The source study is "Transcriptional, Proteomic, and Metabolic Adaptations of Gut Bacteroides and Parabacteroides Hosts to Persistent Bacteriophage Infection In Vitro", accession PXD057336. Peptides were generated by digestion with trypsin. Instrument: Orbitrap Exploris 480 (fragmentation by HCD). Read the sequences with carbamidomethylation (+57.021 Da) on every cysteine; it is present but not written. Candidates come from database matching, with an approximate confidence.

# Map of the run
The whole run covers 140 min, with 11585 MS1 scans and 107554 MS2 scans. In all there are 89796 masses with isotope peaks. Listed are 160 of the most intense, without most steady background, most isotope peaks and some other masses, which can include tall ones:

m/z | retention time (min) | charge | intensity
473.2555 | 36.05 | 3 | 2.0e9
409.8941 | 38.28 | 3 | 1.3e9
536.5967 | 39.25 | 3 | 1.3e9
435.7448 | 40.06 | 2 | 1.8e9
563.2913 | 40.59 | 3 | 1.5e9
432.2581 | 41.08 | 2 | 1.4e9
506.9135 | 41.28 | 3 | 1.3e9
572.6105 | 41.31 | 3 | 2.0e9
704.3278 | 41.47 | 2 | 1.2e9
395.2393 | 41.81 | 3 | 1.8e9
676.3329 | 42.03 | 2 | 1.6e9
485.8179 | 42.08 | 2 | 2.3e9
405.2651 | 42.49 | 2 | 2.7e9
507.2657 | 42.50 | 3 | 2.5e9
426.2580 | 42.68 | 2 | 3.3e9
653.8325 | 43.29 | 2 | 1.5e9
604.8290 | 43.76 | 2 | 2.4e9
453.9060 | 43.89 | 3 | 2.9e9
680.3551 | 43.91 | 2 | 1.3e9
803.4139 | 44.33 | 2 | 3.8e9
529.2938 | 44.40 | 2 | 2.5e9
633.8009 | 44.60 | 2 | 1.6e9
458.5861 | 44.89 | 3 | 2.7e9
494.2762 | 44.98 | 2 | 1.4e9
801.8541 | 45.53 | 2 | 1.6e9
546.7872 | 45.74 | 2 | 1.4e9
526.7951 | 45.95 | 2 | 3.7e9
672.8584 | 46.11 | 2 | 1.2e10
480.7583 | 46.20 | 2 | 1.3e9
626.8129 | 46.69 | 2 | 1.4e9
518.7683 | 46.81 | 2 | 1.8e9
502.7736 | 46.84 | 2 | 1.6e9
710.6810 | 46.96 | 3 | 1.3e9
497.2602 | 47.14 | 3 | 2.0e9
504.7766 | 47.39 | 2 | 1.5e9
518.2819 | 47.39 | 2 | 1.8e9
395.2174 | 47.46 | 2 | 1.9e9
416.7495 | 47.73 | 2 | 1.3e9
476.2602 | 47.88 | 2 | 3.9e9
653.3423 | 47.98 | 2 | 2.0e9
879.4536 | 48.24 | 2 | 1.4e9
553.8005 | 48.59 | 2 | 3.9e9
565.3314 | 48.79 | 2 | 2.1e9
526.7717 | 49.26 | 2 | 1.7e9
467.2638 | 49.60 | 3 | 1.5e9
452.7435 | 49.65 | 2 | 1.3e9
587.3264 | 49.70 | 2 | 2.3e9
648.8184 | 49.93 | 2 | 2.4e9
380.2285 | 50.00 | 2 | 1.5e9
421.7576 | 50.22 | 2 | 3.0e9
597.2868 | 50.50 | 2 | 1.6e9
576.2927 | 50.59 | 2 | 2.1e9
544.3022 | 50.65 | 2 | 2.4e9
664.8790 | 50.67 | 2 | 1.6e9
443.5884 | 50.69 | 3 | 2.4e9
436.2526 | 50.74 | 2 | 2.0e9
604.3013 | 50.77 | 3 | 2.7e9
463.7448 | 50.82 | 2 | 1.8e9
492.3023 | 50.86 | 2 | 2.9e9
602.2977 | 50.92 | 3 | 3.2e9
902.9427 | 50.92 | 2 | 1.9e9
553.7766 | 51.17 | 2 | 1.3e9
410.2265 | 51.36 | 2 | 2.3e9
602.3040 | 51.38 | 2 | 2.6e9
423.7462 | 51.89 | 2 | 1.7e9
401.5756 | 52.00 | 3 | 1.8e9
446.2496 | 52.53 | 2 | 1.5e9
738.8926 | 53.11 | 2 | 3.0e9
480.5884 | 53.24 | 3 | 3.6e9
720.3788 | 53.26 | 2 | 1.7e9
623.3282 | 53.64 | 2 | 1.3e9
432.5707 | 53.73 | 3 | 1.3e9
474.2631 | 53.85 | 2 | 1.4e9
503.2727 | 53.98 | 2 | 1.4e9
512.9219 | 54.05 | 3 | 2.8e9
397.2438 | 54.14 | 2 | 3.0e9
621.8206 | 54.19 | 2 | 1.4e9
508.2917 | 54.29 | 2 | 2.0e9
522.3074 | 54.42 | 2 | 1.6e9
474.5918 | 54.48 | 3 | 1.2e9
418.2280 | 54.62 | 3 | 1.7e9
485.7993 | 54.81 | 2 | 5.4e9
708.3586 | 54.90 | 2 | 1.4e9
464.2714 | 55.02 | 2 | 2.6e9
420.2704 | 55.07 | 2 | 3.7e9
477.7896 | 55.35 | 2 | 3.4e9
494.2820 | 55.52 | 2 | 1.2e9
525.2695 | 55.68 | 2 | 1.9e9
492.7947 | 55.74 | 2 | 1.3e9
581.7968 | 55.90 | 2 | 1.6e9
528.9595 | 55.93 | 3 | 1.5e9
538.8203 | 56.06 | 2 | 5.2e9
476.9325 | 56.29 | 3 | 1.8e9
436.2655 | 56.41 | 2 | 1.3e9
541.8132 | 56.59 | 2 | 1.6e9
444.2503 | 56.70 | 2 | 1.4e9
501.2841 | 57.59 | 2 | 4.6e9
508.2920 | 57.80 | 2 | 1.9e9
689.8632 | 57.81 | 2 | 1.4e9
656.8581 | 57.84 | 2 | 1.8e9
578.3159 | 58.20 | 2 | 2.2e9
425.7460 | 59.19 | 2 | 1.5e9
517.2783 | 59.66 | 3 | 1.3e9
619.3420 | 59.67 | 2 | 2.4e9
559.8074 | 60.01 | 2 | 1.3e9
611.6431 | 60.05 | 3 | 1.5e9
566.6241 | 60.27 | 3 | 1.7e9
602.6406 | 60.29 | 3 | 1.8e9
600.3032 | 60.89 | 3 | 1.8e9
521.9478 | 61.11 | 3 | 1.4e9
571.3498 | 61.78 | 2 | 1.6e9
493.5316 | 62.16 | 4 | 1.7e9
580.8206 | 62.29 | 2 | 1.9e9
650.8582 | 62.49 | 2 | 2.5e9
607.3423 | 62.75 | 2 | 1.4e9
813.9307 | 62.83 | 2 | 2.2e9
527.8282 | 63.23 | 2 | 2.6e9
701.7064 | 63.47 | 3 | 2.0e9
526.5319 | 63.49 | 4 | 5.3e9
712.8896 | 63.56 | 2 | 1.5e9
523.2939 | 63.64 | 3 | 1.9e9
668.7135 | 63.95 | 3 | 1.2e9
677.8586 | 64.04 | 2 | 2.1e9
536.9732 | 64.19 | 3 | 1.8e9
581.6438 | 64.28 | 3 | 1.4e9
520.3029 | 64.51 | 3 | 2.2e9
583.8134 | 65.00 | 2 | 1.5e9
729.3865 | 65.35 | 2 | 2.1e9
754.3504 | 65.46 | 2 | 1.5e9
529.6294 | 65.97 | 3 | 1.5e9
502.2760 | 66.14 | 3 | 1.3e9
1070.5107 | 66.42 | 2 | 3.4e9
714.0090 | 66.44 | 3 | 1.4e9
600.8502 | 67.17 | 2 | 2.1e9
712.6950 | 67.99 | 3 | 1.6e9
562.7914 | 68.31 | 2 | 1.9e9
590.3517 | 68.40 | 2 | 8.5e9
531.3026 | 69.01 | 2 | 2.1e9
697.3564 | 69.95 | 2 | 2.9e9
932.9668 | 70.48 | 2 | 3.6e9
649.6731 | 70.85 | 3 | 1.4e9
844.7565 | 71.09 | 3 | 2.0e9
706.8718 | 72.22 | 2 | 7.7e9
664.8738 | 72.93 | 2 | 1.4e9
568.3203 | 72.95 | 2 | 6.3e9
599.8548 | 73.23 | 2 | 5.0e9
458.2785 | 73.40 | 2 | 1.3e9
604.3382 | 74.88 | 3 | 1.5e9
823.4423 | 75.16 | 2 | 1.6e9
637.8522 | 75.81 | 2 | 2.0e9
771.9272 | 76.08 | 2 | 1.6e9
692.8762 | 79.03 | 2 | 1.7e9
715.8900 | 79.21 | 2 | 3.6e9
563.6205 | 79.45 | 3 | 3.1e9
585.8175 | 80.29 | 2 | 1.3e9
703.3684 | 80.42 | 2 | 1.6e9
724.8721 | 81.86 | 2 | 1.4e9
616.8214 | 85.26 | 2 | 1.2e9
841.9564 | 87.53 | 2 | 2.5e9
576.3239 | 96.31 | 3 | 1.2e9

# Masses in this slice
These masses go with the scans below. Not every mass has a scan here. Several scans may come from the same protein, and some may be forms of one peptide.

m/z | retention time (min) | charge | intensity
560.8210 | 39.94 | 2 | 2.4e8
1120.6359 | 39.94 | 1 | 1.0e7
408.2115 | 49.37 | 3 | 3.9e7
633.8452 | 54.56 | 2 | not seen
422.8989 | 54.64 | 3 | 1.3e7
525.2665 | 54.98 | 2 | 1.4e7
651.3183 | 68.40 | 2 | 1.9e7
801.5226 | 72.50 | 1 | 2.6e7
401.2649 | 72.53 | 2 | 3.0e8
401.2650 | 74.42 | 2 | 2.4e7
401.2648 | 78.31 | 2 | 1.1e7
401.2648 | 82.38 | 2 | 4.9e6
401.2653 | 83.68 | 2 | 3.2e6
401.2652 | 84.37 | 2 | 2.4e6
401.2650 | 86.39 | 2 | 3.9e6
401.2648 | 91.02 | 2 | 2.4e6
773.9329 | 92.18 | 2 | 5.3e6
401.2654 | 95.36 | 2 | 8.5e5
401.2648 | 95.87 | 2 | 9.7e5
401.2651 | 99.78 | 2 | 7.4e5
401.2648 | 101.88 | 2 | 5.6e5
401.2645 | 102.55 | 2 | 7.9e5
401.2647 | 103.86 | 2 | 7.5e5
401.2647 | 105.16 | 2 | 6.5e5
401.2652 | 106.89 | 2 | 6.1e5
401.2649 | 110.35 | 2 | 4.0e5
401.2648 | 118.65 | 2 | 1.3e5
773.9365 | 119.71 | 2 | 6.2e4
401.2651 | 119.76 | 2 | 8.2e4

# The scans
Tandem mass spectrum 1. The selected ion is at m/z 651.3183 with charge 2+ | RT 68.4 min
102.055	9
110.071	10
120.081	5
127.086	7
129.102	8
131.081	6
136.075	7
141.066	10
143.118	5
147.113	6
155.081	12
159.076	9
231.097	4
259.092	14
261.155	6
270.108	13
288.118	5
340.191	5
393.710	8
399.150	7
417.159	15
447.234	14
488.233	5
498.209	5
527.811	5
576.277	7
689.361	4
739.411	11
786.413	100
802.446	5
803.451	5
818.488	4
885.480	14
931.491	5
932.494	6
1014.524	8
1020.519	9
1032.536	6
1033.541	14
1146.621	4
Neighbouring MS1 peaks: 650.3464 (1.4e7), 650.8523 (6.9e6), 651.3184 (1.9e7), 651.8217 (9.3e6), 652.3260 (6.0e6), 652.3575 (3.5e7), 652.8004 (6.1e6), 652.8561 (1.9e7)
Possible identities:
  GTEEVPLEWGGK: 99%
Protein: Elongation factor G (DWX27_15790, A0A3E4KYX4, Bacteroides intestinalis)
Assigned peaks: y1 147.113, y3 261.155, y4 447.234, y5 576.277, y6 689.361, y7 786.413, y7 2+ 393.710, y8 885.480, y9 1014.524, b2 159.076, b3 288.118, b4 417.159, y1-H2O 129.102, b2-H2O 141.066, b3-H2O 270.108, b4-H2O 399.150, a2 131.081, internal-TE 231.097, internal-EE 259.092, imm. E 102.055

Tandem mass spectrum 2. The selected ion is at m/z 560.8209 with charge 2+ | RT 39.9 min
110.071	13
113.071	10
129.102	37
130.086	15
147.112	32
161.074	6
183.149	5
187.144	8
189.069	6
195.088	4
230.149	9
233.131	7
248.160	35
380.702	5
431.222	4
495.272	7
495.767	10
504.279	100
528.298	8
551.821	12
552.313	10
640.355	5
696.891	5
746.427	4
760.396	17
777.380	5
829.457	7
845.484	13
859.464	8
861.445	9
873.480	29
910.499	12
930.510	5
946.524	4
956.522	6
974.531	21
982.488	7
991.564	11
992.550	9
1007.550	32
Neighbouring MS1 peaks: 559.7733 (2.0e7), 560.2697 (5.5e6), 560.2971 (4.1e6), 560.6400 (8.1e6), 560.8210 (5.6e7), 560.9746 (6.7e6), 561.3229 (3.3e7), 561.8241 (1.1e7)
Possible identities:
  IPYRETITK: 99%
Protein: Elongation factor G (DWX27_15790, A0A3E4KYX4, Bacteroides intestinalis)
Assigned peaks: y1 147.112, y2 248.160, y7 910.499, y8 1007.550, y8 2+ 504.279, b6 760.396, b6 2+ 380.702, b7 873.480, b8 974.531, y1-H2O 129.102, y1-NH3 130.086, y2-H2O 230.149, y8-H2O 2+ 495.272, y8-NH3 2+ 495.767, b8-H2O 956.522, a2 183.149, a7 845.484, precursor-NH3 2+ 552.313

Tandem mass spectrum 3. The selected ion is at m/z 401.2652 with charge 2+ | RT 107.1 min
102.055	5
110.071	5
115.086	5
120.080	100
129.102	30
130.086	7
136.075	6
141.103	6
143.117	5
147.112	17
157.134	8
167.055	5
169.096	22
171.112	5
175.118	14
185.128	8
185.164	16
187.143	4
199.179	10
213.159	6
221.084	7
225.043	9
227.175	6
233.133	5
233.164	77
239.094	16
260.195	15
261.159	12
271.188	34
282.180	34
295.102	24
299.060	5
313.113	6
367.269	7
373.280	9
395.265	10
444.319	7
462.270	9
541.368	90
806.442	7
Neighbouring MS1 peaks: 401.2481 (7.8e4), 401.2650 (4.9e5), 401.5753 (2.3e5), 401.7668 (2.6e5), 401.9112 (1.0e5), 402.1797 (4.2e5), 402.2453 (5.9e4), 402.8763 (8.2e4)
Possible identities:
  FLPAILK: 85%
Protein: Elongation factor G (DWX27_15790, A0A3E4KYX4, Bacteroides intestinalis)
Assigned peaks: y1 147.112, y2 260.195, y3 373.280, y4 444.319, y5 541.368, y5 2+ 271.188, b2 261.159, y1-H2O 129.102, y1-NH3 130.086, a2 233.164, internal-PA-CO 141.103, internal-AI-CO 157.134, internal-PA 169.096, internal-AI 185.128, internal-IL-CO 199.179, internal-IL 227.175, internal-LPA 282.180, internal-LPAI 395.265, imm. F 120.080

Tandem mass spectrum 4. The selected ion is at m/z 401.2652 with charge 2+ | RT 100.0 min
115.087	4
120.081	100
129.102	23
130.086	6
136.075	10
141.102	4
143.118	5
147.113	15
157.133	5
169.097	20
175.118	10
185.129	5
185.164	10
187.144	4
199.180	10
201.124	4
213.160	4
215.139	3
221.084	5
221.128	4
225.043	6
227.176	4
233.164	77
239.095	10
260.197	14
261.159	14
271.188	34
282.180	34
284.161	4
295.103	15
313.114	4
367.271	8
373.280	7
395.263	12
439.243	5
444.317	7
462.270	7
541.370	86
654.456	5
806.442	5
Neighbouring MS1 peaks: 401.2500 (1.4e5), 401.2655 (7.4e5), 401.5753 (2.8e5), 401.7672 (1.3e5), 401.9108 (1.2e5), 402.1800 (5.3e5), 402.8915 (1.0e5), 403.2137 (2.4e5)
The same precursor as scan 3, but 7 min earlier. Shared peaks include that scan's b2, y1, y2, y3, y4, y5 and y5 2+.
Possible identities:
  FLPAILK: 95%
Protein: Elongation factor G (DWX27_15790, A0A3E4KYX4, Bacteroides intestinalis)
Assigned peaks: y1 147.113, y2 260.197, y3 373.280, y4 444.317, y5 541.370, y5 2+ 271.188, y6 654.456, b2 261.159, y1-H2O 129.102, y1-NH3 130.086, a2 233.164, internal-PA-CO 141.102, internal-AI-CO 157.133, internal-PA 169.097, internal-AI 185.129, internal-IL-CO 199.180, internal-IL 227.176, internal-LPA 282.180, internal-LPAI 395.263, imm. F 120.081

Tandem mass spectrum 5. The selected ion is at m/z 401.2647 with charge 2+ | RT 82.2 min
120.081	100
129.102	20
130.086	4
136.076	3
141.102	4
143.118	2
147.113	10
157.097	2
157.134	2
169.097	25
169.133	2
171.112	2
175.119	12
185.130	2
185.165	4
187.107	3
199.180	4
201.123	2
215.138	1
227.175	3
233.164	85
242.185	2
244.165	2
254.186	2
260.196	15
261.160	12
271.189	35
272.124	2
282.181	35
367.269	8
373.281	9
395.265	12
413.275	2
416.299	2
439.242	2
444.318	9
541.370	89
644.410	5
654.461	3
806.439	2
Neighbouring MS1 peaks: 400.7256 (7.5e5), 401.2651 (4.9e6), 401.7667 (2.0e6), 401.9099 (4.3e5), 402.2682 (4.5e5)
Same precursor as scan 3, but 25 min earlier. The peaks in common include scan 3's b2, y1, y2, y3, y4, y5 and y5 2+.
Possible identities:
  FLPAILK: 95%
Protein: Elongation factor G (DWX27_15790, A0A3E4KYX4, Bacteroides intestinalis)
Assigned peaks: y1 147.113, y2 260.196, y3 373.281, y4 444.318, y5 541.370, y5 2+ 271.189, b2 261.160, y1-H2O 129.102, y1-NH3 130.086, y2-H2O 242.185, a2 233.164, internal-PA-CO 141.102, internal-AI-CO 157.134, internal-PA 169.097, internal-AI 185.130, internal-IL-CO 199.180, internal-IL 227.175, internal-LPA 282.181, internal-LPAI 395.265, imm. F 120.081

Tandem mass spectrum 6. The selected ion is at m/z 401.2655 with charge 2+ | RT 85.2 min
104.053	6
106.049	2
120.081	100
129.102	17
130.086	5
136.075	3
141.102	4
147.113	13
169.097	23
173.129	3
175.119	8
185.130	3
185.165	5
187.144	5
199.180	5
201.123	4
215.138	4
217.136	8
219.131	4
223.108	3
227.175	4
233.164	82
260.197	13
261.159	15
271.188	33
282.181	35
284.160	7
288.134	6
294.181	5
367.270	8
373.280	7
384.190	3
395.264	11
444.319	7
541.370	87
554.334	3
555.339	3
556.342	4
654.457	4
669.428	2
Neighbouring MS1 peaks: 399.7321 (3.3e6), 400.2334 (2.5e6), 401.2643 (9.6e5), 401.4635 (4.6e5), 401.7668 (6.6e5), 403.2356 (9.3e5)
Same precursor as scan 3, but 22 min earlier. Recurring here: scan 3's b2, y1, y2, y3, y4, y5 and y5 2+.
Possible identities:
  FLPAILK: 95%
Protein: Elongation factor G (DWX27_15790, A0A3E4KYX4, Bacteroides intestinalis)
Assigned peaks: y1 147.113, y2 260.197, y3 373.280, y4 444.319, y5 541.370, y5 2+ 271.188, y6 654.457, b2 261.159, y1-H2O 129.102, y1-NH3 130.086, a2 233.164, internal-PA-CO 141.102, internal-PA 169.097, internal-AI 185.130, internal-IL-CO 199.180, internal-IL 227.175, internal-LPA 282.181, internal-LPAI 395.264, imm. F 120.081

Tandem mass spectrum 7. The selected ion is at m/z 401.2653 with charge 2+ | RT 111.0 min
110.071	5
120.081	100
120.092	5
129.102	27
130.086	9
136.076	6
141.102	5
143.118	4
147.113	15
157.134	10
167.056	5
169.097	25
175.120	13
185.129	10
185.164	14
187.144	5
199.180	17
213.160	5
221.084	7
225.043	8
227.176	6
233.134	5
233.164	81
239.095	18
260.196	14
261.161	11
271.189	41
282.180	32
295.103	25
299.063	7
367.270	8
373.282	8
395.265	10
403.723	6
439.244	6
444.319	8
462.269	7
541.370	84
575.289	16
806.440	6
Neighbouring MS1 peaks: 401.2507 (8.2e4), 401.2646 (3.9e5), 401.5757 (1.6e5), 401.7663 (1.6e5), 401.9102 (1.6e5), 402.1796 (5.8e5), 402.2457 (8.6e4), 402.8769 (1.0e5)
The same precursor as scan 3, but 4 min later. Recurring here: scan 3's b2, y1, y2, y3, y4, y5 and y5 2+.
Possible identities:
  FLPAILK: 85%
Protein: Elongation factor G (DWX27_15790, A0A3E4KYX4, Bacteroides intestinalis)
Assigned peaks: y1 147.113, y2 260.196, y3 373.282, y4 444.319, y5 541.370, y5 2+ 271.189, b2 261.161, y1-H2O 129.102, y1-NH3 130.086, a2 233.164, internal-PA-CO 141.102, internal-AI-CO 157.134, internal-PA 169.097, internal-AI 185.129, internal-IL-CO 199.180, internal-IL 227.176, internal-LPA 282.180, internal-LPAI 395.265, imm. F 120.081

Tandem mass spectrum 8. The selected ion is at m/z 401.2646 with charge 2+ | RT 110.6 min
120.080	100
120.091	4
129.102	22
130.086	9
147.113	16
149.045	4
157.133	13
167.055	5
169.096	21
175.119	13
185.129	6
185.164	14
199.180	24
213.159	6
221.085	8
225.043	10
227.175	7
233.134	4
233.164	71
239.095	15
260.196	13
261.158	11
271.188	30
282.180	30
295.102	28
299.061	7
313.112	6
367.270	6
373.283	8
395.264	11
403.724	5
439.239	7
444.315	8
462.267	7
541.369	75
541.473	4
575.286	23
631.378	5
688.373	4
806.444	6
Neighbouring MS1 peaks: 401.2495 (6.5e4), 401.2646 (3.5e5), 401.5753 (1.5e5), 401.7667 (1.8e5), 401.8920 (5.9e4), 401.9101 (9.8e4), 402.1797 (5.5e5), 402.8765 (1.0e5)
Same precursor as scan 5, but 28 min later. Recurring here: scan 5's b2, y1, y2, y3, y4, y5 and y5 2+.
Possible identities:
  FLPAILK: 85%
Protein: Elongation factor G (DWX27_15790, A0A3E4KYX4, Bacteroides intestinalis)
Assigned peaks: y1 147.113, y2 260.196, y3 373.283, y4 444.315, y5 541.369, y5 2+ 271.188, b2 261.158, y1-H2O 129.102, y1-NH3 130.086, a2 233.164, internal-AI-CO 157.133, internal-PA 169.096, internal-AI 185.129, internal-IL-CO 199.180, internal-IL 227.175, internal-LPA 282.180, internal-LPAI 395.264, imm. F 120.080

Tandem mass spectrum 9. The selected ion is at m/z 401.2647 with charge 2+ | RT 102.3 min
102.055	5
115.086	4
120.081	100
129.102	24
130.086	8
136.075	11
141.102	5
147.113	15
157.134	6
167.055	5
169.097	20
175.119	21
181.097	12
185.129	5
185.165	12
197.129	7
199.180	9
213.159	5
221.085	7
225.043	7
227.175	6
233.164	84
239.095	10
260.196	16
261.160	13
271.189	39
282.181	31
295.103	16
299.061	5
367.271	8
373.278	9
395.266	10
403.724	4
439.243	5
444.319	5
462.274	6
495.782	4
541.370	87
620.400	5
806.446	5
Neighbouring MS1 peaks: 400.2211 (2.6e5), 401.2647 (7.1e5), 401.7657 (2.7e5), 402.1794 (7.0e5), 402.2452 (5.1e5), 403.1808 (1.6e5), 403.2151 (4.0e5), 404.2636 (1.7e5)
The same precursor as scan 5, but 20 min later. Shared peaks include scan 5's b2, y1, y2, y3, y4, y5 and y5 2+.
Possible identities:
  FLPAILK: 85%
Protein: Elongation factor G (DWX27_15790, A0A3E4KYX4, Bacteroides intestinalis)
Assigned peaks: y1 147.113, y2 260.196, y3 373.278, y4 444.319, y5 541.370, y5 2+ 271.189, b2 261.160, y1-H2O 129.102, y1-NH3 130.086, a2 233.164, internal-PA-CO 141.102, internal-AI-CO 157.134, internal-PA 169.097, internal-AI 185.129, internal-IL-CO 199.180, internal-IL 227.175, internal-LPA 282.181, internal-LPAI 395.266, imm. F 120.081

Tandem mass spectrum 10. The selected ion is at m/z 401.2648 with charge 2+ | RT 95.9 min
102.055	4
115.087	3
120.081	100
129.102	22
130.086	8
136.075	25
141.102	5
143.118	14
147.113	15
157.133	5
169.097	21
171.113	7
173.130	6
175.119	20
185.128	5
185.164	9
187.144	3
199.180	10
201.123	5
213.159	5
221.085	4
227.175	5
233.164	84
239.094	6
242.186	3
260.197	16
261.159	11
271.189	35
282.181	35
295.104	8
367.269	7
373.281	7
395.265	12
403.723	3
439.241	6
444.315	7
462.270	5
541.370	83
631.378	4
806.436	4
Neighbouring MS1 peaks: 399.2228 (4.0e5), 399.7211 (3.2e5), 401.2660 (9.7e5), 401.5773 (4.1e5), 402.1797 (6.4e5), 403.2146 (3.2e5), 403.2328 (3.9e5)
Same precursor as scan 5, but 14 min later. Recurring here: that scan's b2, y1, y2, y3, y4, y5 and y5 2+.
Possible identities:
  FLPAILK: 85%
Protein: Elongation factor G (DWX27_15790, A0A3E4KYX4, Bacteroides intestinalis)
Assigned peaks: y1 147.113, y2 260.197, y3 373.281, y4 444.315, y5 541.370, y5 2+ 271.189, b2 261.159, y1-H2O 129.102, y1-NH3 130.086, y2-H2O 242.186, a2 233.164, internal-PA-CO 141.102, internal-AI-CO 157.133, internal-PA 169.097, internal-AI 185.128, internal-IL-CO 199.180, internal-IL 227.175, internal-LPA 282.181, internal-LPAI 395.265, imm. F 120.081

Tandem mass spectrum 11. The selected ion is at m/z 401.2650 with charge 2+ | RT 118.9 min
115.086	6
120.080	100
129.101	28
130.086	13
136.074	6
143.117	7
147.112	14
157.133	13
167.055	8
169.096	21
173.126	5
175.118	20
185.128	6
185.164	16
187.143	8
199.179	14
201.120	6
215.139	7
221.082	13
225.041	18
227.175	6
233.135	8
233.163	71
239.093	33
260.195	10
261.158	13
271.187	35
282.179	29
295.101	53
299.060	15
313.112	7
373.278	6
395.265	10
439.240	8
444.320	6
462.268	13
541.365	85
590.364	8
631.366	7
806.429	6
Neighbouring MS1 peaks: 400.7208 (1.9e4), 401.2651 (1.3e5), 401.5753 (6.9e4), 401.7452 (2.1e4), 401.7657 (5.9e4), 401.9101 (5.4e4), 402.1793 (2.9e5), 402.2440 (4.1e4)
The same precursor as scan 3, but 12 min later. Recurring here: that scan's b2, y1, y2, y3, y4, y5 and y5 2+.
Possible identities:
  FLPAILK: 85%
Protein: Elongation factor G (DWX27_15790, A0A3E4KYX4, Bacteroides intestinalis)
Assigned peaks: y1 147.112, y2 260.195, y3 373.278, y4 444.320, y5 541.365, y5 2+ 271.187, b2 261.158, y1-H2O 129.101, y1-NH3 130.086, a2 233.163, internal-AI-CO 157.133, internal-PA 169.096, internal-AI 185.128, internal-IL-CO 199.179, internal-IL 227.175, internal-LPA 282.179, internal-LPAI 395.265, imm. F 120.080

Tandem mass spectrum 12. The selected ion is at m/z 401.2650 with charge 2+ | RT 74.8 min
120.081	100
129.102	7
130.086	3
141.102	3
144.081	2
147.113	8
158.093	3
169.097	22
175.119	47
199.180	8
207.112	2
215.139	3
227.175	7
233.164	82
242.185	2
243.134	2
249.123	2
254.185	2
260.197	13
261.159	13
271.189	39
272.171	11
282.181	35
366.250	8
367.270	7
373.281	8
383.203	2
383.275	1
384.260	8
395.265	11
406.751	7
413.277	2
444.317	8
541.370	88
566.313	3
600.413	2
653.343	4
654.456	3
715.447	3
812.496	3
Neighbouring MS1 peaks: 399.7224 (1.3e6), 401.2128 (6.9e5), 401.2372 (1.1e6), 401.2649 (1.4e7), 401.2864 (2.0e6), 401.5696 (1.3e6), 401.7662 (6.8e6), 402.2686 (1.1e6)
The same precursor as scan 11, but 44 min earlier. The peaks in common include scan 11's b2, y1, y2, y3, y4, y5 and y5 2+.
Possible identities:
  FLPAILK: 95%
Protein: Elongation factor G (DWX27_15790, A0A3E4KYX4, Bacteroides intestinalis)
Assigned peaks: y1 147.113, y2 260.197, y3 373.281, y4 444.317, y5 541.370, y5 2+ 271.189, y6 654.456, b2 261.159, y1-H2O 129.102, y1-NH3 130.086, y2-H2O 242.185, a2 233.164, internal-PA-CO 141.102, internal-PA 169.097, internal-IL-CO 199.180, internal-IL 227.175, internal-LPA 282.181, internal-LPAI 395.265, imm. F 120.081

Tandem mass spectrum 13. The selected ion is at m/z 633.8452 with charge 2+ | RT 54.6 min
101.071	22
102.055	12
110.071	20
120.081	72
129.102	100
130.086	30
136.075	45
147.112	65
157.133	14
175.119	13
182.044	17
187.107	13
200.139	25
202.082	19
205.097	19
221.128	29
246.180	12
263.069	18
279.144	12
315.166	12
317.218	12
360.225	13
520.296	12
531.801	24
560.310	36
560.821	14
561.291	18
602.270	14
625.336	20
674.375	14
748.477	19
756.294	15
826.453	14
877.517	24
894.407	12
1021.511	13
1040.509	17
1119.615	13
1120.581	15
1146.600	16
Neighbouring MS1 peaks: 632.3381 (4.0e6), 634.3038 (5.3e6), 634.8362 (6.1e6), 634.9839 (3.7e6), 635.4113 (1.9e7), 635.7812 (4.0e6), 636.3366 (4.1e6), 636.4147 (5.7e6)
Possible identities:
  FGGQEFKINVK: 99%
Protein: Elongation factor G (DWX27_15790, A0A3E4KYX4, Bacteroides intestinalis)
Assigned peaks: y1 147.112, y2 246.180, y3 360.225, y6 748.477, y7 877.517, y9 2+ 531.801, y10 1119.615, y10 2+ 560.310, b2 205.097, b9 1021.511, b10 1120.581, y1-H2O 129.102, y1-NH3 130.086, precursor-NH3 2+ 625.336, imm. Q 101.071, imm. E 102.055, imm. F 120.081

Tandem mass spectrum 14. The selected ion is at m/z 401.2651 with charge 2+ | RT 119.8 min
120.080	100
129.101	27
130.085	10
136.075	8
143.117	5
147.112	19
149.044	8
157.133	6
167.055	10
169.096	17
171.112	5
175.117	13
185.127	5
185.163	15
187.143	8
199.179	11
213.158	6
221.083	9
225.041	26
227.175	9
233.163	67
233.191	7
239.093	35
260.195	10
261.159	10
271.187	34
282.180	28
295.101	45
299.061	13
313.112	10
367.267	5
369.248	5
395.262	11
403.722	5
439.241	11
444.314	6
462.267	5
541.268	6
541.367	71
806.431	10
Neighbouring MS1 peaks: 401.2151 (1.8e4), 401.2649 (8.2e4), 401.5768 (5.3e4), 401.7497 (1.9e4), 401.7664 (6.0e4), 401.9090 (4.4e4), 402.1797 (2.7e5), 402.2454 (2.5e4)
Possible identities:
  FLPAILK: 40%
Protein: Elongation factor G (DWX27_15790, A0A3E4KYX4, Bacteroides intestinalis), if the peptide is right
Assigned peaks: y1 147.112, y2 260.195, y4 444.314, y5 541.367, y5 2+ 271.187, b2 261.159, y1-H2O 129.101, y1-NH3 130.085, a2 233.163, internal-AI-CO 157.133, internal-PA 169.096, internal-AI 185.127, internal-IL-CO 199.179, internal-IL 227.175, internal-LPA 282.180, internal-LPAI 395.262, imm. F 120.080

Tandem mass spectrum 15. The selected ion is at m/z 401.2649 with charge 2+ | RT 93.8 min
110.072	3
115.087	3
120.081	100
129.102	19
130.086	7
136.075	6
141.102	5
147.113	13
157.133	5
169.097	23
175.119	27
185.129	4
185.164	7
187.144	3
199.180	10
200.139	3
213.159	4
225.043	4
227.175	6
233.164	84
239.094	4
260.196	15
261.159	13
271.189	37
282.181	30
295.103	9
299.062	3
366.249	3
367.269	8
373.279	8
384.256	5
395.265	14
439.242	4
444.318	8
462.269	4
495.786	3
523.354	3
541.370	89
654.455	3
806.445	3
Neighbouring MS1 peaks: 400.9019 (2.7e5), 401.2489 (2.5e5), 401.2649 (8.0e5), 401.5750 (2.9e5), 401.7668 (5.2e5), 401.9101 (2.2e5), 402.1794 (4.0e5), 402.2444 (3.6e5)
Same precursor as scan 11, but 25 min earlier. Recurring here: that scan's b2, y1, y2, y3, y4, y5 and y5 2+.
Possible identities:
  FLPAILK: 95%
Protein: Elongation factor G (DWX27_15790, A0A3E4KYX4, Bacteroides intestinalis)
Assigned peaks: y1 147.113, y2 260.196, y3 373.279, y4 444.318, y5 541.370, y5 2+ 271.189, y6 654.455, b2 261.159, y1-H2O 129.102, y1-NH3 130.086, a2 233.164, internal-PA-CO 141.102, internal-AI-CO 157.133, internal-PA 169.097, internal-AI 185.129, internal-IL-CO 199.180, internal-IL 227.175, internal-LPA 282.181, internal-LPAI 395.265, imm. F 120.081

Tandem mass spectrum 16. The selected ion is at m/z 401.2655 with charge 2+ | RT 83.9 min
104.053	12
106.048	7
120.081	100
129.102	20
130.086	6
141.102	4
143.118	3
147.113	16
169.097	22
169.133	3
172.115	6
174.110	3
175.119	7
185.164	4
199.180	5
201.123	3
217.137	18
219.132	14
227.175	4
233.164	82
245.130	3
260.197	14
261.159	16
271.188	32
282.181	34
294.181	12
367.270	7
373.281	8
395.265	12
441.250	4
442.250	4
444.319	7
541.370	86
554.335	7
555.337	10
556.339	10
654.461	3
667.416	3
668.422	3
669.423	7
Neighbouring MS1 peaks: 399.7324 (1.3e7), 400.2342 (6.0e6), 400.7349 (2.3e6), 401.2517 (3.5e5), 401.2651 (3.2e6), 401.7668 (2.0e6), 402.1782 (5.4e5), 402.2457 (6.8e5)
Same precursor as scan 6. Recurring here: that scan's b2, y1, y2, y3, y4, y5 and y5 2+.
Possible identities:
  FLPAILK: 95%
Protein: Elongation factor G (DWX27_15790, A0A3E4KYX4, Bacteroides intestinalis)
Assigned peaks: y1 147.113, y2 260.197, y3 373.281, y4 444.319, y5 541.370, y5 2+ 271.188, b2 261.159, y1-H2O 129.102, y1-NH3 130.086, a2 233.164, internal-PA-CO 141.102, internal-PA 169.097, internal-IL-CO 199.180, internal-IL 227.175, internal-LPA 282.181, internal-LPAI 395.265, imm. F 120.081

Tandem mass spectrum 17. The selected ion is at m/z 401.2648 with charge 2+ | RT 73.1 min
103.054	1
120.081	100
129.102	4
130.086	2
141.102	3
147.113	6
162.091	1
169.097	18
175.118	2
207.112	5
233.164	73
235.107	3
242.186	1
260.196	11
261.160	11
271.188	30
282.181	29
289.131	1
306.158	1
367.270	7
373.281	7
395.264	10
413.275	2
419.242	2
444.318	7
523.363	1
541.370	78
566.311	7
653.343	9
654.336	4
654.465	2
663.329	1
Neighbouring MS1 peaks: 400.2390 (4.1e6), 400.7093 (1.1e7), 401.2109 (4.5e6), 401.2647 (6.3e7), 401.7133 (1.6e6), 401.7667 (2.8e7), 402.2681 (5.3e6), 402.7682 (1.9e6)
The same precursor as scan 10, but 23 min earlier. Recurring here: scan 10's b2, y1, y2, y3, y4, y5 and y5 2+.
Possible identities:
  FLPAILK: 95%
Protein: Elongation factor G (DWX27_15790, A0A3E4KYX4, Bacteroides intestinalis)
Assigned peaks: y1 147.113, y2 260.196, y3 373.281, y4 444.318, y5 541.370, y5 2+ 271.188, b2 261.160, y1-H2O 129.102, y1-NH3 130.086, y2-H2O 242.186, a2 233.164, internal-PA-CO 141.102, internal-PA 169.097, internal-LPA 282.181, internal-LPAI 395.264, imm. F 120.081

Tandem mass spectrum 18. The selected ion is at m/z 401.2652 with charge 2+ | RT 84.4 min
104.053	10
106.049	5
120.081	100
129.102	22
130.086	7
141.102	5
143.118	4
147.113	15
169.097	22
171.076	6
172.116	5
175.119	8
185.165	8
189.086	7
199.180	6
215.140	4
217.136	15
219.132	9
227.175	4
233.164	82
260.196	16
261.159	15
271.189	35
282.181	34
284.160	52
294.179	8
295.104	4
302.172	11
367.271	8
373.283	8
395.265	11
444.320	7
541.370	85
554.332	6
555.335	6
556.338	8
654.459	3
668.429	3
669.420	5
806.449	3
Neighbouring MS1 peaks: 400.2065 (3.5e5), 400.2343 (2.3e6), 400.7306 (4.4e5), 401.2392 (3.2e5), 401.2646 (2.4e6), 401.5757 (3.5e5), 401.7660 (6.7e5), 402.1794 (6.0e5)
The same precursor as scan 3, but 23 min earlier. Recurring here: scan 3's b2, y1, y2, y3, y4, y5 and y5 2+.
Possible identities:
  FLPAILK: 95%
Protein: Elongation factor G (DWX27_15790, A0A3E4KYX4, Bacteroides intestinalis)
Assigned peaks: y1 147.113, y2 260.196, y3 373.283, y4 444.320, y5 541.370, y5 2+ 271.189, y6 654.459, b2 261.159, y1-H2O 129.102, y1-NH3 130.086, a2 233.164, internal-PA-CO 141.102, internal-PA 169.097, internal-IL-CO 199.180, internal-IL 227.175, internal-LPA 282.181, internal-LPAI 395.265, imm. F 120.081

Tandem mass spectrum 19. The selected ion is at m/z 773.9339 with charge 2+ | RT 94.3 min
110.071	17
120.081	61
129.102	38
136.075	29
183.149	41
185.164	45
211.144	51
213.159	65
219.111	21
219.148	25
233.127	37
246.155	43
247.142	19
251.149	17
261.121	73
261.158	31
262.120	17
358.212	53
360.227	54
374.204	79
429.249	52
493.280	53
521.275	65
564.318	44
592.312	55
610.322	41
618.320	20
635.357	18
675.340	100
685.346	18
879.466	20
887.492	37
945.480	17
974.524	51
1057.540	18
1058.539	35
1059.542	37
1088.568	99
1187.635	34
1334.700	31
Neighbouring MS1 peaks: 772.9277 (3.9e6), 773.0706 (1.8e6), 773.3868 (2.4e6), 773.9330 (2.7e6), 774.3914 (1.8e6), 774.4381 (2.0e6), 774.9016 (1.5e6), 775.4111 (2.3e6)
Possible identities:
  LVFVNSIVGGSIDAR: 99%
Protein: Elongation factor G (DWX27_15790, A0A3E4KYX4, Bacteroides intestinalis)
Assigned peaks: y2 246.155, y6 618.320, y7 675.340, y9 887.492, y10 974.524, y11 1088.568, y12 1187.635, y13 1334.700, b2 213.159, b3 360.227, a2 185.164, imm. F 120.081

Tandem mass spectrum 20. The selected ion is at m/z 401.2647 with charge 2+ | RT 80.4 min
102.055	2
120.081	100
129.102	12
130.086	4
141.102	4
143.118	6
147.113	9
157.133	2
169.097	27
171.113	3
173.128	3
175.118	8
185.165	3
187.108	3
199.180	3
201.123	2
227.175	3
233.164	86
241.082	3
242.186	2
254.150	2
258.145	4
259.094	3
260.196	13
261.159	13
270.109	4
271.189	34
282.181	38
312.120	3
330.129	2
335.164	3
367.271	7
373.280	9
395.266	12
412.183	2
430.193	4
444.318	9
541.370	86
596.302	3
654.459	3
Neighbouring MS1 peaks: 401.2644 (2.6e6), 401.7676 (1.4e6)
Same precursor as scan 5, but 2 min earlier. The peaks in common include scan 5's b2, y1, y2, y3, y4, y5 and y5 2+.
Possible identities:
  FLPAILK: 95%
Protein: Elongation factor G (DWX27_15790, A0A3E4KYX4, Bacteroides intestinalis)
Assigned peaks: y1 147.113, y2 260.196, y3 373.280, y4 444.318, y5 541.370, y5 2+ 271.189, y6 654.459, b2 261.159, y1-H2O 129.102, y1-NH3 130.086, y2-H2O 242.186, a2 233.164, internal-PA-CO 141.102, internal-PA 169.097, internal-IL-CO 199.180, internal-IL 227.175, internal-LPA 282.181, internal-LPAI 395.266, imm. F 120.081

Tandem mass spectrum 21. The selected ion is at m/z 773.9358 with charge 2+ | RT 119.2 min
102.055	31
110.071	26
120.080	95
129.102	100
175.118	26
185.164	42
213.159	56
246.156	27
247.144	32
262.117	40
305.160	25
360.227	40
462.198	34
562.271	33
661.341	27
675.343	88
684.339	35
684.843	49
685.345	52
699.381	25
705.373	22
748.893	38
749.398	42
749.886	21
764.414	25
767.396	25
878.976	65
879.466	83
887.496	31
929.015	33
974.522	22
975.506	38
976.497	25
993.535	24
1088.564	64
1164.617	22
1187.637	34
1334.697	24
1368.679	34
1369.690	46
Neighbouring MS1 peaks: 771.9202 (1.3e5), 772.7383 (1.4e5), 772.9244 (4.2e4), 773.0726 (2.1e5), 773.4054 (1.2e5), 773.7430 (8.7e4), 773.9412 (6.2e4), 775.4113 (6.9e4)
The same precursor as scan 19, but 25 min later. Shared peaks include scan 19's b3, y2, y7, y9, y10, y11, y12 and y13.
Possible identities:
  LVFVNSIVGGSIDAR: 99%
Protein: Elongation factor G (DWX27_15790, A0A3E4KYX4, Bacteroides intestinalis)
Assigned peaks: y1 175.118, y2 246.156, y7 675.343, y9 887.496, y10 974.522, y11 1088.564, y12 1187.637, y13 1334.697, b2 213.159, b3 360.227, a2 185.164, imm. F 120.080
Probable second peptide in the scan: FGGAEVFIKPASHGTGVVAGGAMR (3+), giving b3 262.117, b5 462.198, y6 562.271, y7 661.341, y11 975.506

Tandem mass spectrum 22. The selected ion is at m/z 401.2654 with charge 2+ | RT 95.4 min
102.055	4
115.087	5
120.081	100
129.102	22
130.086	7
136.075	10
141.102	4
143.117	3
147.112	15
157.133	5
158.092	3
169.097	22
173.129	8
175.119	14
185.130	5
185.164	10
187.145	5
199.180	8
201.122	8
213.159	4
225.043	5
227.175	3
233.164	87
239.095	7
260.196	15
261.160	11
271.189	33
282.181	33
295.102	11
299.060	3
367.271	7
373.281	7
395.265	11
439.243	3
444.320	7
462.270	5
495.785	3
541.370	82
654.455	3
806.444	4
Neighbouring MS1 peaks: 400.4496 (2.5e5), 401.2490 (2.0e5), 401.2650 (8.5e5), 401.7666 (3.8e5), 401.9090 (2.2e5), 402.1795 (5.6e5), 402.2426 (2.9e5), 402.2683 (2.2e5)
Same precursor as scan 6, but 10 min later. The peaks in common include scan 6's b2, y1, y2, y3, y4, y5, y5 2+ and y6.
Possible identities:
  FLPAILK: 95%
Protein: Elongation factor G (DWX27_15790, A0A3E4KYX4, Bacteroides intestinalis)
Assigned peaks: y1 147.112, y2 260.196, y3 373.281, y4 444.320, y5 541.370, y5 2+ 271.189, y6 654.455, b2 261.160, y1-H2O 129.102, y1-NH3 130.086, a2 233.164, internal-PA-CO 141.102, internal-AI-CO 157.133, internal-PA 169.097, internal-AI 185.130, internal-IL-CO 199.180, internal-IL 227.175, internal-LPA 282.181, internal-LPAI 395.265, imm. F 120.081

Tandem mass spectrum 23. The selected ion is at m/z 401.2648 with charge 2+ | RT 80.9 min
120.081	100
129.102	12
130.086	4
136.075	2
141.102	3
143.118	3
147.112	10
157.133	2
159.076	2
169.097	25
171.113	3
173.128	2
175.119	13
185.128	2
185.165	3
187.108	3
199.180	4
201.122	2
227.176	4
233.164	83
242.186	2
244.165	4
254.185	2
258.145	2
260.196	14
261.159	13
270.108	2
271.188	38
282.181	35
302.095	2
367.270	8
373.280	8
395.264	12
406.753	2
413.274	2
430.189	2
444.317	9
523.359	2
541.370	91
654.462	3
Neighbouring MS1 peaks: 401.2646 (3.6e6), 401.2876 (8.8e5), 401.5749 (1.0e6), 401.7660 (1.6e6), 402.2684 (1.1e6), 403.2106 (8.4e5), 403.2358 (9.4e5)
The same precursor as scan 10, but 15 min earlier. The peaks in common include scan 10's b2, y1, y2, y3, y4, y5 and y5 2+.
Possible identities:
  FLPAILK: 95%
Protein: Elongation factor G (DWX27_15790, A0A3E4KYX4, Bacteroides intestinalis)
Assigned peaks: y1 147.112, y2 260.196, y3 373.280, y4 444.317, y5 541.370, y5 2+ 271.188, b2 261.159, y1-H2O 129.102, y1-NH3 130.086, y2-H2O 242.186, a2 233.164, internal-PA-CO 141.102, internal-AI-CO 157.133, internal-PA 169.097, internal-AI 185.128, internal-IL-CO 199.180, internal-IL 227.176, internal-LPA 282.181, internal-LPAI 395.264, imm. F 120.081

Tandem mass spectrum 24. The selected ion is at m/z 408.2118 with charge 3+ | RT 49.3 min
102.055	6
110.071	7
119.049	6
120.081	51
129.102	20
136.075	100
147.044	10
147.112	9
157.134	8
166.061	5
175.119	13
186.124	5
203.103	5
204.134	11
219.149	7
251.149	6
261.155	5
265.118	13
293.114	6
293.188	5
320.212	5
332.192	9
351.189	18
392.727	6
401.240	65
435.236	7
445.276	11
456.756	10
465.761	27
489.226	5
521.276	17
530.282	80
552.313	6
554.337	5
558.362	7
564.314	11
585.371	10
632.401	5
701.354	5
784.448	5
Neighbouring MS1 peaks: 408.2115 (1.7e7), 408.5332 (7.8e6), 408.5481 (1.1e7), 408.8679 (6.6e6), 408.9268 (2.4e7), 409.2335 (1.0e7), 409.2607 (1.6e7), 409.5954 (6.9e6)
Possible identities:
  YEEPRIPYR: 99%
Protein: Elongation factor G (DWX27_15790, A0A3E4KYX4, Bacteroides intestinalis)
Assigned peaks: y1 175.119, y3 435.236, y6 2+ 401.240, y7 2+ 465.761, y8 2+ 530.282, b2 293.114, y6-NH3 784.448, y6-NH3 2+ 392.727, y7-H2O 2+ 456.756, y8-H2O 2+ 521.276, a2 265.118, imm. E 102.055, imm. Y 136.075

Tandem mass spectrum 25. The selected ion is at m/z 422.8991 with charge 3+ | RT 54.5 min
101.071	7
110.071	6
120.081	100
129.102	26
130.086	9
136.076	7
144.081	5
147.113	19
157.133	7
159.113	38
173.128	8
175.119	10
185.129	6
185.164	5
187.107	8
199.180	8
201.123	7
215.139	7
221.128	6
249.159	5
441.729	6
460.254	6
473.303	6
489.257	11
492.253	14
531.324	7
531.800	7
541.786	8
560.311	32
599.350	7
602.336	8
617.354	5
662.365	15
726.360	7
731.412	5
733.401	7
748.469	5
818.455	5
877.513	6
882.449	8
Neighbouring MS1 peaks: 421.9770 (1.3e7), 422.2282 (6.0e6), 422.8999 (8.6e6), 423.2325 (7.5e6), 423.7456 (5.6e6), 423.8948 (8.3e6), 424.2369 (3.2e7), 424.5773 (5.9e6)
Same neutral mass as scan 13, at another charge and at about the same time. Shared peaks include scan 13's y1, y6, y7, y9 2+ and y10 2+.
Possible identities:
  FGGQEFKINVK: 99%
Protein: Elongation factor G (DWX27_15790, A0A3E4KYX4, Bacteroides intestinalis)
Assigned peaks: y1 147.113, y4 473.303, y6 748.469, y7 877.513, y9 2+ 531.800, y10 2+ 560.311, y1-H2O 129.102, y1-NH3 130.086, imm. Q 101.071, imm. F 120.081

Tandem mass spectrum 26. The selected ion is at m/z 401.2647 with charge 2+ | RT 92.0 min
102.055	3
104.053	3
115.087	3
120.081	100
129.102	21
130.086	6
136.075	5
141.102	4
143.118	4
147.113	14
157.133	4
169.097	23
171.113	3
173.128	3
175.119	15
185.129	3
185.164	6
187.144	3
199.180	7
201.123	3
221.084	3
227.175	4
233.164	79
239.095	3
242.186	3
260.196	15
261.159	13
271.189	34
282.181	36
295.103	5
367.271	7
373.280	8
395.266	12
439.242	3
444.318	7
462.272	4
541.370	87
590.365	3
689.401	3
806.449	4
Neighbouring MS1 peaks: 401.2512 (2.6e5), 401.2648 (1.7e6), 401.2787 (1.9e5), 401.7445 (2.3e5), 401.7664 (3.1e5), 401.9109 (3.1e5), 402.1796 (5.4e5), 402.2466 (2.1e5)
Same precursor as scan 5, but 10 min later. Recurring here: scan 5's b2, y1, y2, y3, y4, y5 and y5 2+.
Possible identities:
  FLPAILK: 85%
Protein: Elongation factor G (DWX27_15790, A0A3E4KYX4, Bacteroides intestinalis)
Assigned peaks: y1 147.113, y2 260.196, y3 373.280, y4 444.318, y5 541.370, y5 2+ 271.189, b2 261.159, y1-H2O 129.102, y1-NH3 130.086, y2-H2O 242.186, a2 233.164, internal-PA-CO 141.102, internal-AI-CO 157.133, internal-PA 169.097, internal-AI 185.129, internal-IL-CO 199.180, internal-IL 227.175, internal-LPA 282.181, internal-LPAI 395.266, imm. F 120.081

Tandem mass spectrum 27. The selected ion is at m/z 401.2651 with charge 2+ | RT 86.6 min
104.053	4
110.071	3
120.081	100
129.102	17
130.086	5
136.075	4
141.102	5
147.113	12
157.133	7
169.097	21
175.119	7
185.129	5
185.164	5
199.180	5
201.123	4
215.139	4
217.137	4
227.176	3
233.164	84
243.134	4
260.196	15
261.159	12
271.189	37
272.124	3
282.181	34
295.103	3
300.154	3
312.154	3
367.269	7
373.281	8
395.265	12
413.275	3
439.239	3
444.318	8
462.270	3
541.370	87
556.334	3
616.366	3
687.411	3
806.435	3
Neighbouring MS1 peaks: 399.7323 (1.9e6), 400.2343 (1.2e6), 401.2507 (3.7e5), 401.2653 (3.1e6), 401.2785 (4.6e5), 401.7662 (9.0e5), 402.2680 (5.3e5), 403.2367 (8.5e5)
The same precursor as scan 3, but 21 min earlier. Shared peaks include that scan's b2, y1, y2, y3, y4, y5 and y5 2+.
Possible identities:
  FLPAILK: 85%
Protein: Elongation factor G (DWX27_15790, A0A3E4KYX4, Bacteroides intestinalis)
Assigned peaks: y1 147.113, y2 260.196, y3 373.281, y4 444.318, y5 541.370, y5 2+ 271.189, b2 261.159, y1-H2O 129.102, y1-NH3 130.086, a2 233.164, internal-PA-CO 141.102, internal-AI-CO 157.133, internal-PA 169.097, internal-AI 185.129, internal-IL-CO 199.180, internal-IL 227.176, internal-LPA 282.181, internal-LPAI 395.265, imm. F 120.081

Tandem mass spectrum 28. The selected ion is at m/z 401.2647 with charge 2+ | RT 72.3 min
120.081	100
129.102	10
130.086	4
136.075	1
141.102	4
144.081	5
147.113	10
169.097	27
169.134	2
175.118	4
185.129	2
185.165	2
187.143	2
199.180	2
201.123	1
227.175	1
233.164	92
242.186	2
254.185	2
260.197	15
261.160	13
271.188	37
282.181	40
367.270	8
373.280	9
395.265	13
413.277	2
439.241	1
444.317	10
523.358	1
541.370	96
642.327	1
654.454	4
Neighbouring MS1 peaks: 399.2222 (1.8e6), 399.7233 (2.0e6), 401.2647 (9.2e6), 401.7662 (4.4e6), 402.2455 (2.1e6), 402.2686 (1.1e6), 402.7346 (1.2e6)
Same precursor as scan 5, but 10 min earlier. Shared peaks include that scan's b2, y1, y2, y3, y4, y5 and y5 2+.
Possible identities:
  FLPAILK: 95%
Protein: Elongation factor G (DWX27_15790, A0A3E4KYX4, Bacteroides intestinalis)
Assigned peaks: y1 147.113, y2 260.197, y3 373.280, y4 444.317, y5 541.370, y5 2+ 271.188, y6 654.454, b2 261.160, y1-H2O 129.102, y1-NH3 130.086, y2-H2O 242.186, a2 233.164, internal-PA-CO 141.102, internal-PA 169.097, internal-AI 185.129, internal-IL-CO 199.180, internal-IL 227.175, internal-LPA 282.181, internal-LPAI 395.265, imm. F 120.081

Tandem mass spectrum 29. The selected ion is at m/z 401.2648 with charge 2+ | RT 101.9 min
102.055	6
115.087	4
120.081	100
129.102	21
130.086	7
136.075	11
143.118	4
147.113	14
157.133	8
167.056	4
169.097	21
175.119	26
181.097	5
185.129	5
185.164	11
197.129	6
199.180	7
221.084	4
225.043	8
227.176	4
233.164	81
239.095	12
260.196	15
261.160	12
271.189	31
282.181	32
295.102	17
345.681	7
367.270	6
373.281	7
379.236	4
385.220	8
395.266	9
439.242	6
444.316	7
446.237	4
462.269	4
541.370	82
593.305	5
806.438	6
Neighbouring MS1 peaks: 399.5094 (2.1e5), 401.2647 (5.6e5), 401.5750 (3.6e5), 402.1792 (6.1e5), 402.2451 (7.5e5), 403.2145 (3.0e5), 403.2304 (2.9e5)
Same precursor as scan 10, but 6 min later. Shared peaks include scan 10's b2, y1, y2, y3, y4, y5 and y5 2+.
Possible identities:
  FLPAILK: 85%
Protein: Elongation factor G (DWX27_15790, A0A3E4KYX4, Bacteroides intestinalis)
Assigned peaks: y1 147.113, y2 260.196, y3 373.281, y4 444.316, y5 541.370, y5 2+ 271.189, b2 261.160, y1-H2O 129.102, y1-NH3 130.086, a2 233.164, internal-AI-CO 157.133, internal-PA 169.097, internal-AI 185.129, internal-IL-CO 199.180, internal-IL 227.176, internal-LPA 282.181, internal-LPAI 395.266, imm. F 120.081

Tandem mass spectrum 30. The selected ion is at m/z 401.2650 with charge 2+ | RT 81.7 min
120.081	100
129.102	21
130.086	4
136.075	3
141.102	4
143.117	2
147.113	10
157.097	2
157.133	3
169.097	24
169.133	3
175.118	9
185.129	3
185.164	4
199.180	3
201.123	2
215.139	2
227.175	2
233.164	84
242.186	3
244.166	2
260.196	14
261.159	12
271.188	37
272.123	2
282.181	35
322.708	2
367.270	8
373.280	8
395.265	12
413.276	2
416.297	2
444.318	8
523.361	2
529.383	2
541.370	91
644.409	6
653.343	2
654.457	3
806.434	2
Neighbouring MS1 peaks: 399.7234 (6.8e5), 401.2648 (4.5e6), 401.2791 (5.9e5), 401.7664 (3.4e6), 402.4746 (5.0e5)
Same precursor as scan 11, but 37 min earlier. The peaks in common include that scan's b2, y1, y2, y3, y4, y5 and y5 2+.
Possible identities:
  FLPAILK: 95%
Protein: Elongation factor G (DWX27_15790, A0A3E4KYX4, Bacteroides intestinalis)
Assigned peaks: y1 147.113, y2 260.196, y3 373.280, y4 444.318, y5 541.370, y5 2+ 271.188, y6 654.457, b2 261.159, y1-H2O 129.102, y1-NH3 130.086, y2-H2O 242.186, a2 233.164, internal-PA-CO 141.102, internal-AI-CO 157.133, internal-PA 169.097, internal-AI 185.129, internal-IL-CO 199.180, internal-IL 227.175, internal-LPA 282.181, internal-LPAI 395.265, imm. F 120.081

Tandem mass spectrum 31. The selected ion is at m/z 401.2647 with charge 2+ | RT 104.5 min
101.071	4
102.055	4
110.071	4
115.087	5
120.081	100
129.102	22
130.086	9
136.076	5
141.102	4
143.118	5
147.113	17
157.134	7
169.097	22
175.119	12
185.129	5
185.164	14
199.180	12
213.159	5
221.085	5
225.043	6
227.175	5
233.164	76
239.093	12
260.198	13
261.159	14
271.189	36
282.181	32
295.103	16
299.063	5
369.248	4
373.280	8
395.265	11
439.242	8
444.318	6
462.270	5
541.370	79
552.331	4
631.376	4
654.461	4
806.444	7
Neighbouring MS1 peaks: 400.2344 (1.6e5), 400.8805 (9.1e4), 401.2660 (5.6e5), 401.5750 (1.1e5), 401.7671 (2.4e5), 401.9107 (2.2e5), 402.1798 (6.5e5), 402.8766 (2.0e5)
The same precursor as scan 5, but 22 min later. Shared peaks include that scan's b2, y1, y2, y3, y4, y5 and y5 2+.
Possible identities:
  FLPAILK: 95%
Protein: Elongation factor G (DWX27_15790, A0A3E4KYX4, Bacteroides intestinalis)
Assigned peaks: y1 147.113, y2 260.198, y3 373.280, y4 444.318, y5 541.370, y5 2+ 271.189, y6 654.461, b2 261.159, y1-H2O 129.102, y1-NH3 130.086, a2 233.164, internal-PA-CO 141.102, internal-AI-CO 157.134, internal-PA 169.097, internal-AI 185.129, internal-IL-CO 199.180, internal-IL 227.175, internal-LPA 282.181, internal-LPAI 395.265, imm. F 120.081

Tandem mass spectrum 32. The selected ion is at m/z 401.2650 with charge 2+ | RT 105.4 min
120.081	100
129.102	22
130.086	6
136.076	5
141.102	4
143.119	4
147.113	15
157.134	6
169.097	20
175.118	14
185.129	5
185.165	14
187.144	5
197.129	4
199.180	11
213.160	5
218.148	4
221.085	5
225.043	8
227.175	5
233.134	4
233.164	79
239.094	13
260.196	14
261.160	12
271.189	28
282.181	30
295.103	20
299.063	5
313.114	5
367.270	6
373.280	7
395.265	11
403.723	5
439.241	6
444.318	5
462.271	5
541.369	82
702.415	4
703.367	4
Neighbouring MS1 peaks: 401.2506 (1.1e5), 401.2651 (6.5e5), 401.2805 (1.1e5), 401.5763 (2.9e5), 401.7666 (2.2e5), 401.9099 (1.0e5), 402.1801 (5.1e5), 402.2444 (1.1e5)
The same precursor as scan 11, but 13 min earlier. Shared peaks include that scan's b2, y1, y2, y3, y4, y5 and y5 2+.
Possible identities:
  FLPAILK: 85%
Protein: Elongation factor G (DWX27_15790, A0A3E4KYX4, Bacteroides intestinalis)
Assigned peaks: y1 147.113, y2 260.196, y3 373.280, y4 444.318, y5 541.369, y5 2+ 271.189, b2 261.160, y1-H2O 129.102, y1-NH3 130.086, a2 233.164, internal-PA-CO 141.102, internal-AI-CO 157.134, internal-PA 169.097, internal-AI 185.129, internal-IL-CO 199.180, internal-IL 227.175, internal-LPA 282.181, internal-LPAI 395.265, imm. F 120.081

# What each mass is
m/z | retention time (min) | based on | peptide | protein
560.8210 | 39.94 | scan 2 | IPYRETITK | Elongation factor G (A0A3E4KYX4)
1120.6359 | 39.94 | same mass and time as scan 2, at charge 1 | IPYRETITK | Elongation factor G (A0A3E4KYX4)
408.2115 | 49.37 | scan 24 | YEEPRIPYR | Elongation factor G (A0A3E4KYX4)
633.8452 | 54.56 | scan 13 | FGGQEFKINVK | Elongation factor G (A0A3E4KYX4)
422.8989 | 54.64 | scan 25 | FGGQEFKINVK | Elongation factor G (A0A3E4KYX4)
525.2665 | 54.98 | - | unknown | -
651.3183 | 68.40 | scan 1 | GTEEVPLEWGGK | Elongation factor G (A0A3E4KYX4)
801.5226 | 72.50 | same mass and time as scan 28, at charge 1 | FLPAILK | Elongation factor G (A0A3E4KYX4)
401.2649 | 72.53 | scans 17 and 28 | FLPAILK | Elongation factor G (A0A3E4KYX4)
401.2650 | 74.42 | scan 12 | FLPAILK | Elongation factor G (A0A3E4KYX4)
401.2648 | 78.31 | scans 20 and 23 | FLPAILK | Elongation factor G (A0A3E4KYX4)
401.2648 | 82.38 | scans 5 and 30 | FLPAILK | Elongation factor G (A0A3E4KYX4)
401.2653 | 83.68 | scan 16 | FLPAILK | Elongation factor G (A0A3E4KYX4)
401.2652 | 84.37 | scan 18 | FLPAILK | Elongation factor G (A0A3E4KYX4)
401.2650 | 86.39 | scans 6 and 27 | FLPAILK | Elongation factor G (A0A3E4KYX4)
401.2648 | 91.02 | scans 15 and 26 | FLPAILK | Elongation factor G (A0A3E4KYX4)
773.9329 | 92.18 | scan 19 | LVFVNSIVGGSIDAR | Elongation factor G (A0A3E4KYX4)
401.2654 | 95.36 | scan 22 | FLPAILK | Elongation factor G (A0A3E4KYX4)
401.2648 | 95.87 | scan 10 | FLPAILK | Elongation factor G (A0A3E4KYX4)
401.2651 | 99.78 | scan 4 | FLPAILK | Elongation factor G (A0A3E4KYX4)
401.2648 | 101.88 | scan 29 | FLPAILK | Elongation factor G (A0A3E4KYX4)
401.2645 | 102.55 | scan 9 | FLPAILK | Elongation factor G (A0A3E4KYX4)
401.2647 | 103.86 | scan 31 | FLPAILK | Elongation factor G (A0A3E4KYX4)
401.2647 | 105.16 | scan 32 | FLPAILK | Elongation factor G (A0A3E4KYX4)
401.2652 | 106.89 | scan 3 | FLPAILK | Elongation factor G (A0A3E4KYX4)
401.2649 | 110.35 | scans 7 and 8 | FLPAILK | Elongation factor G (A0A3E4KYX4)
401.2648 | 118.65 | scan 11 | FLPAILK | Elongation factor G (A0A3E4KYX4)
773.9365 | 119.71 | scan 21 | LVFVNSIVGGSIDAR | Elongation factor G (A0A3E4KYX4)
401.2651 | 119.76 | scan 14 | FLPAILK (only a guess) | Elongation factor G (A0A3E4KYX4), if the peptide is right

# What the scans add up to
- Scans 1, 2, 3, 4, 5, 6, 7, 8, 9, 10, 11, 12, 13, 15, 16, 17, 18, 19, 20, 21, 22, 23, 24, 25, 26, 27, 28, 29, 30, 31 and 32: 6 peptides of Elongation factor G (DWX27_15790, A0A3E4KYX4, Bacteroides intestinalis). These scans cover residues 467-480 and 520-564 of its 718 residues. Scan 14 may belong here too.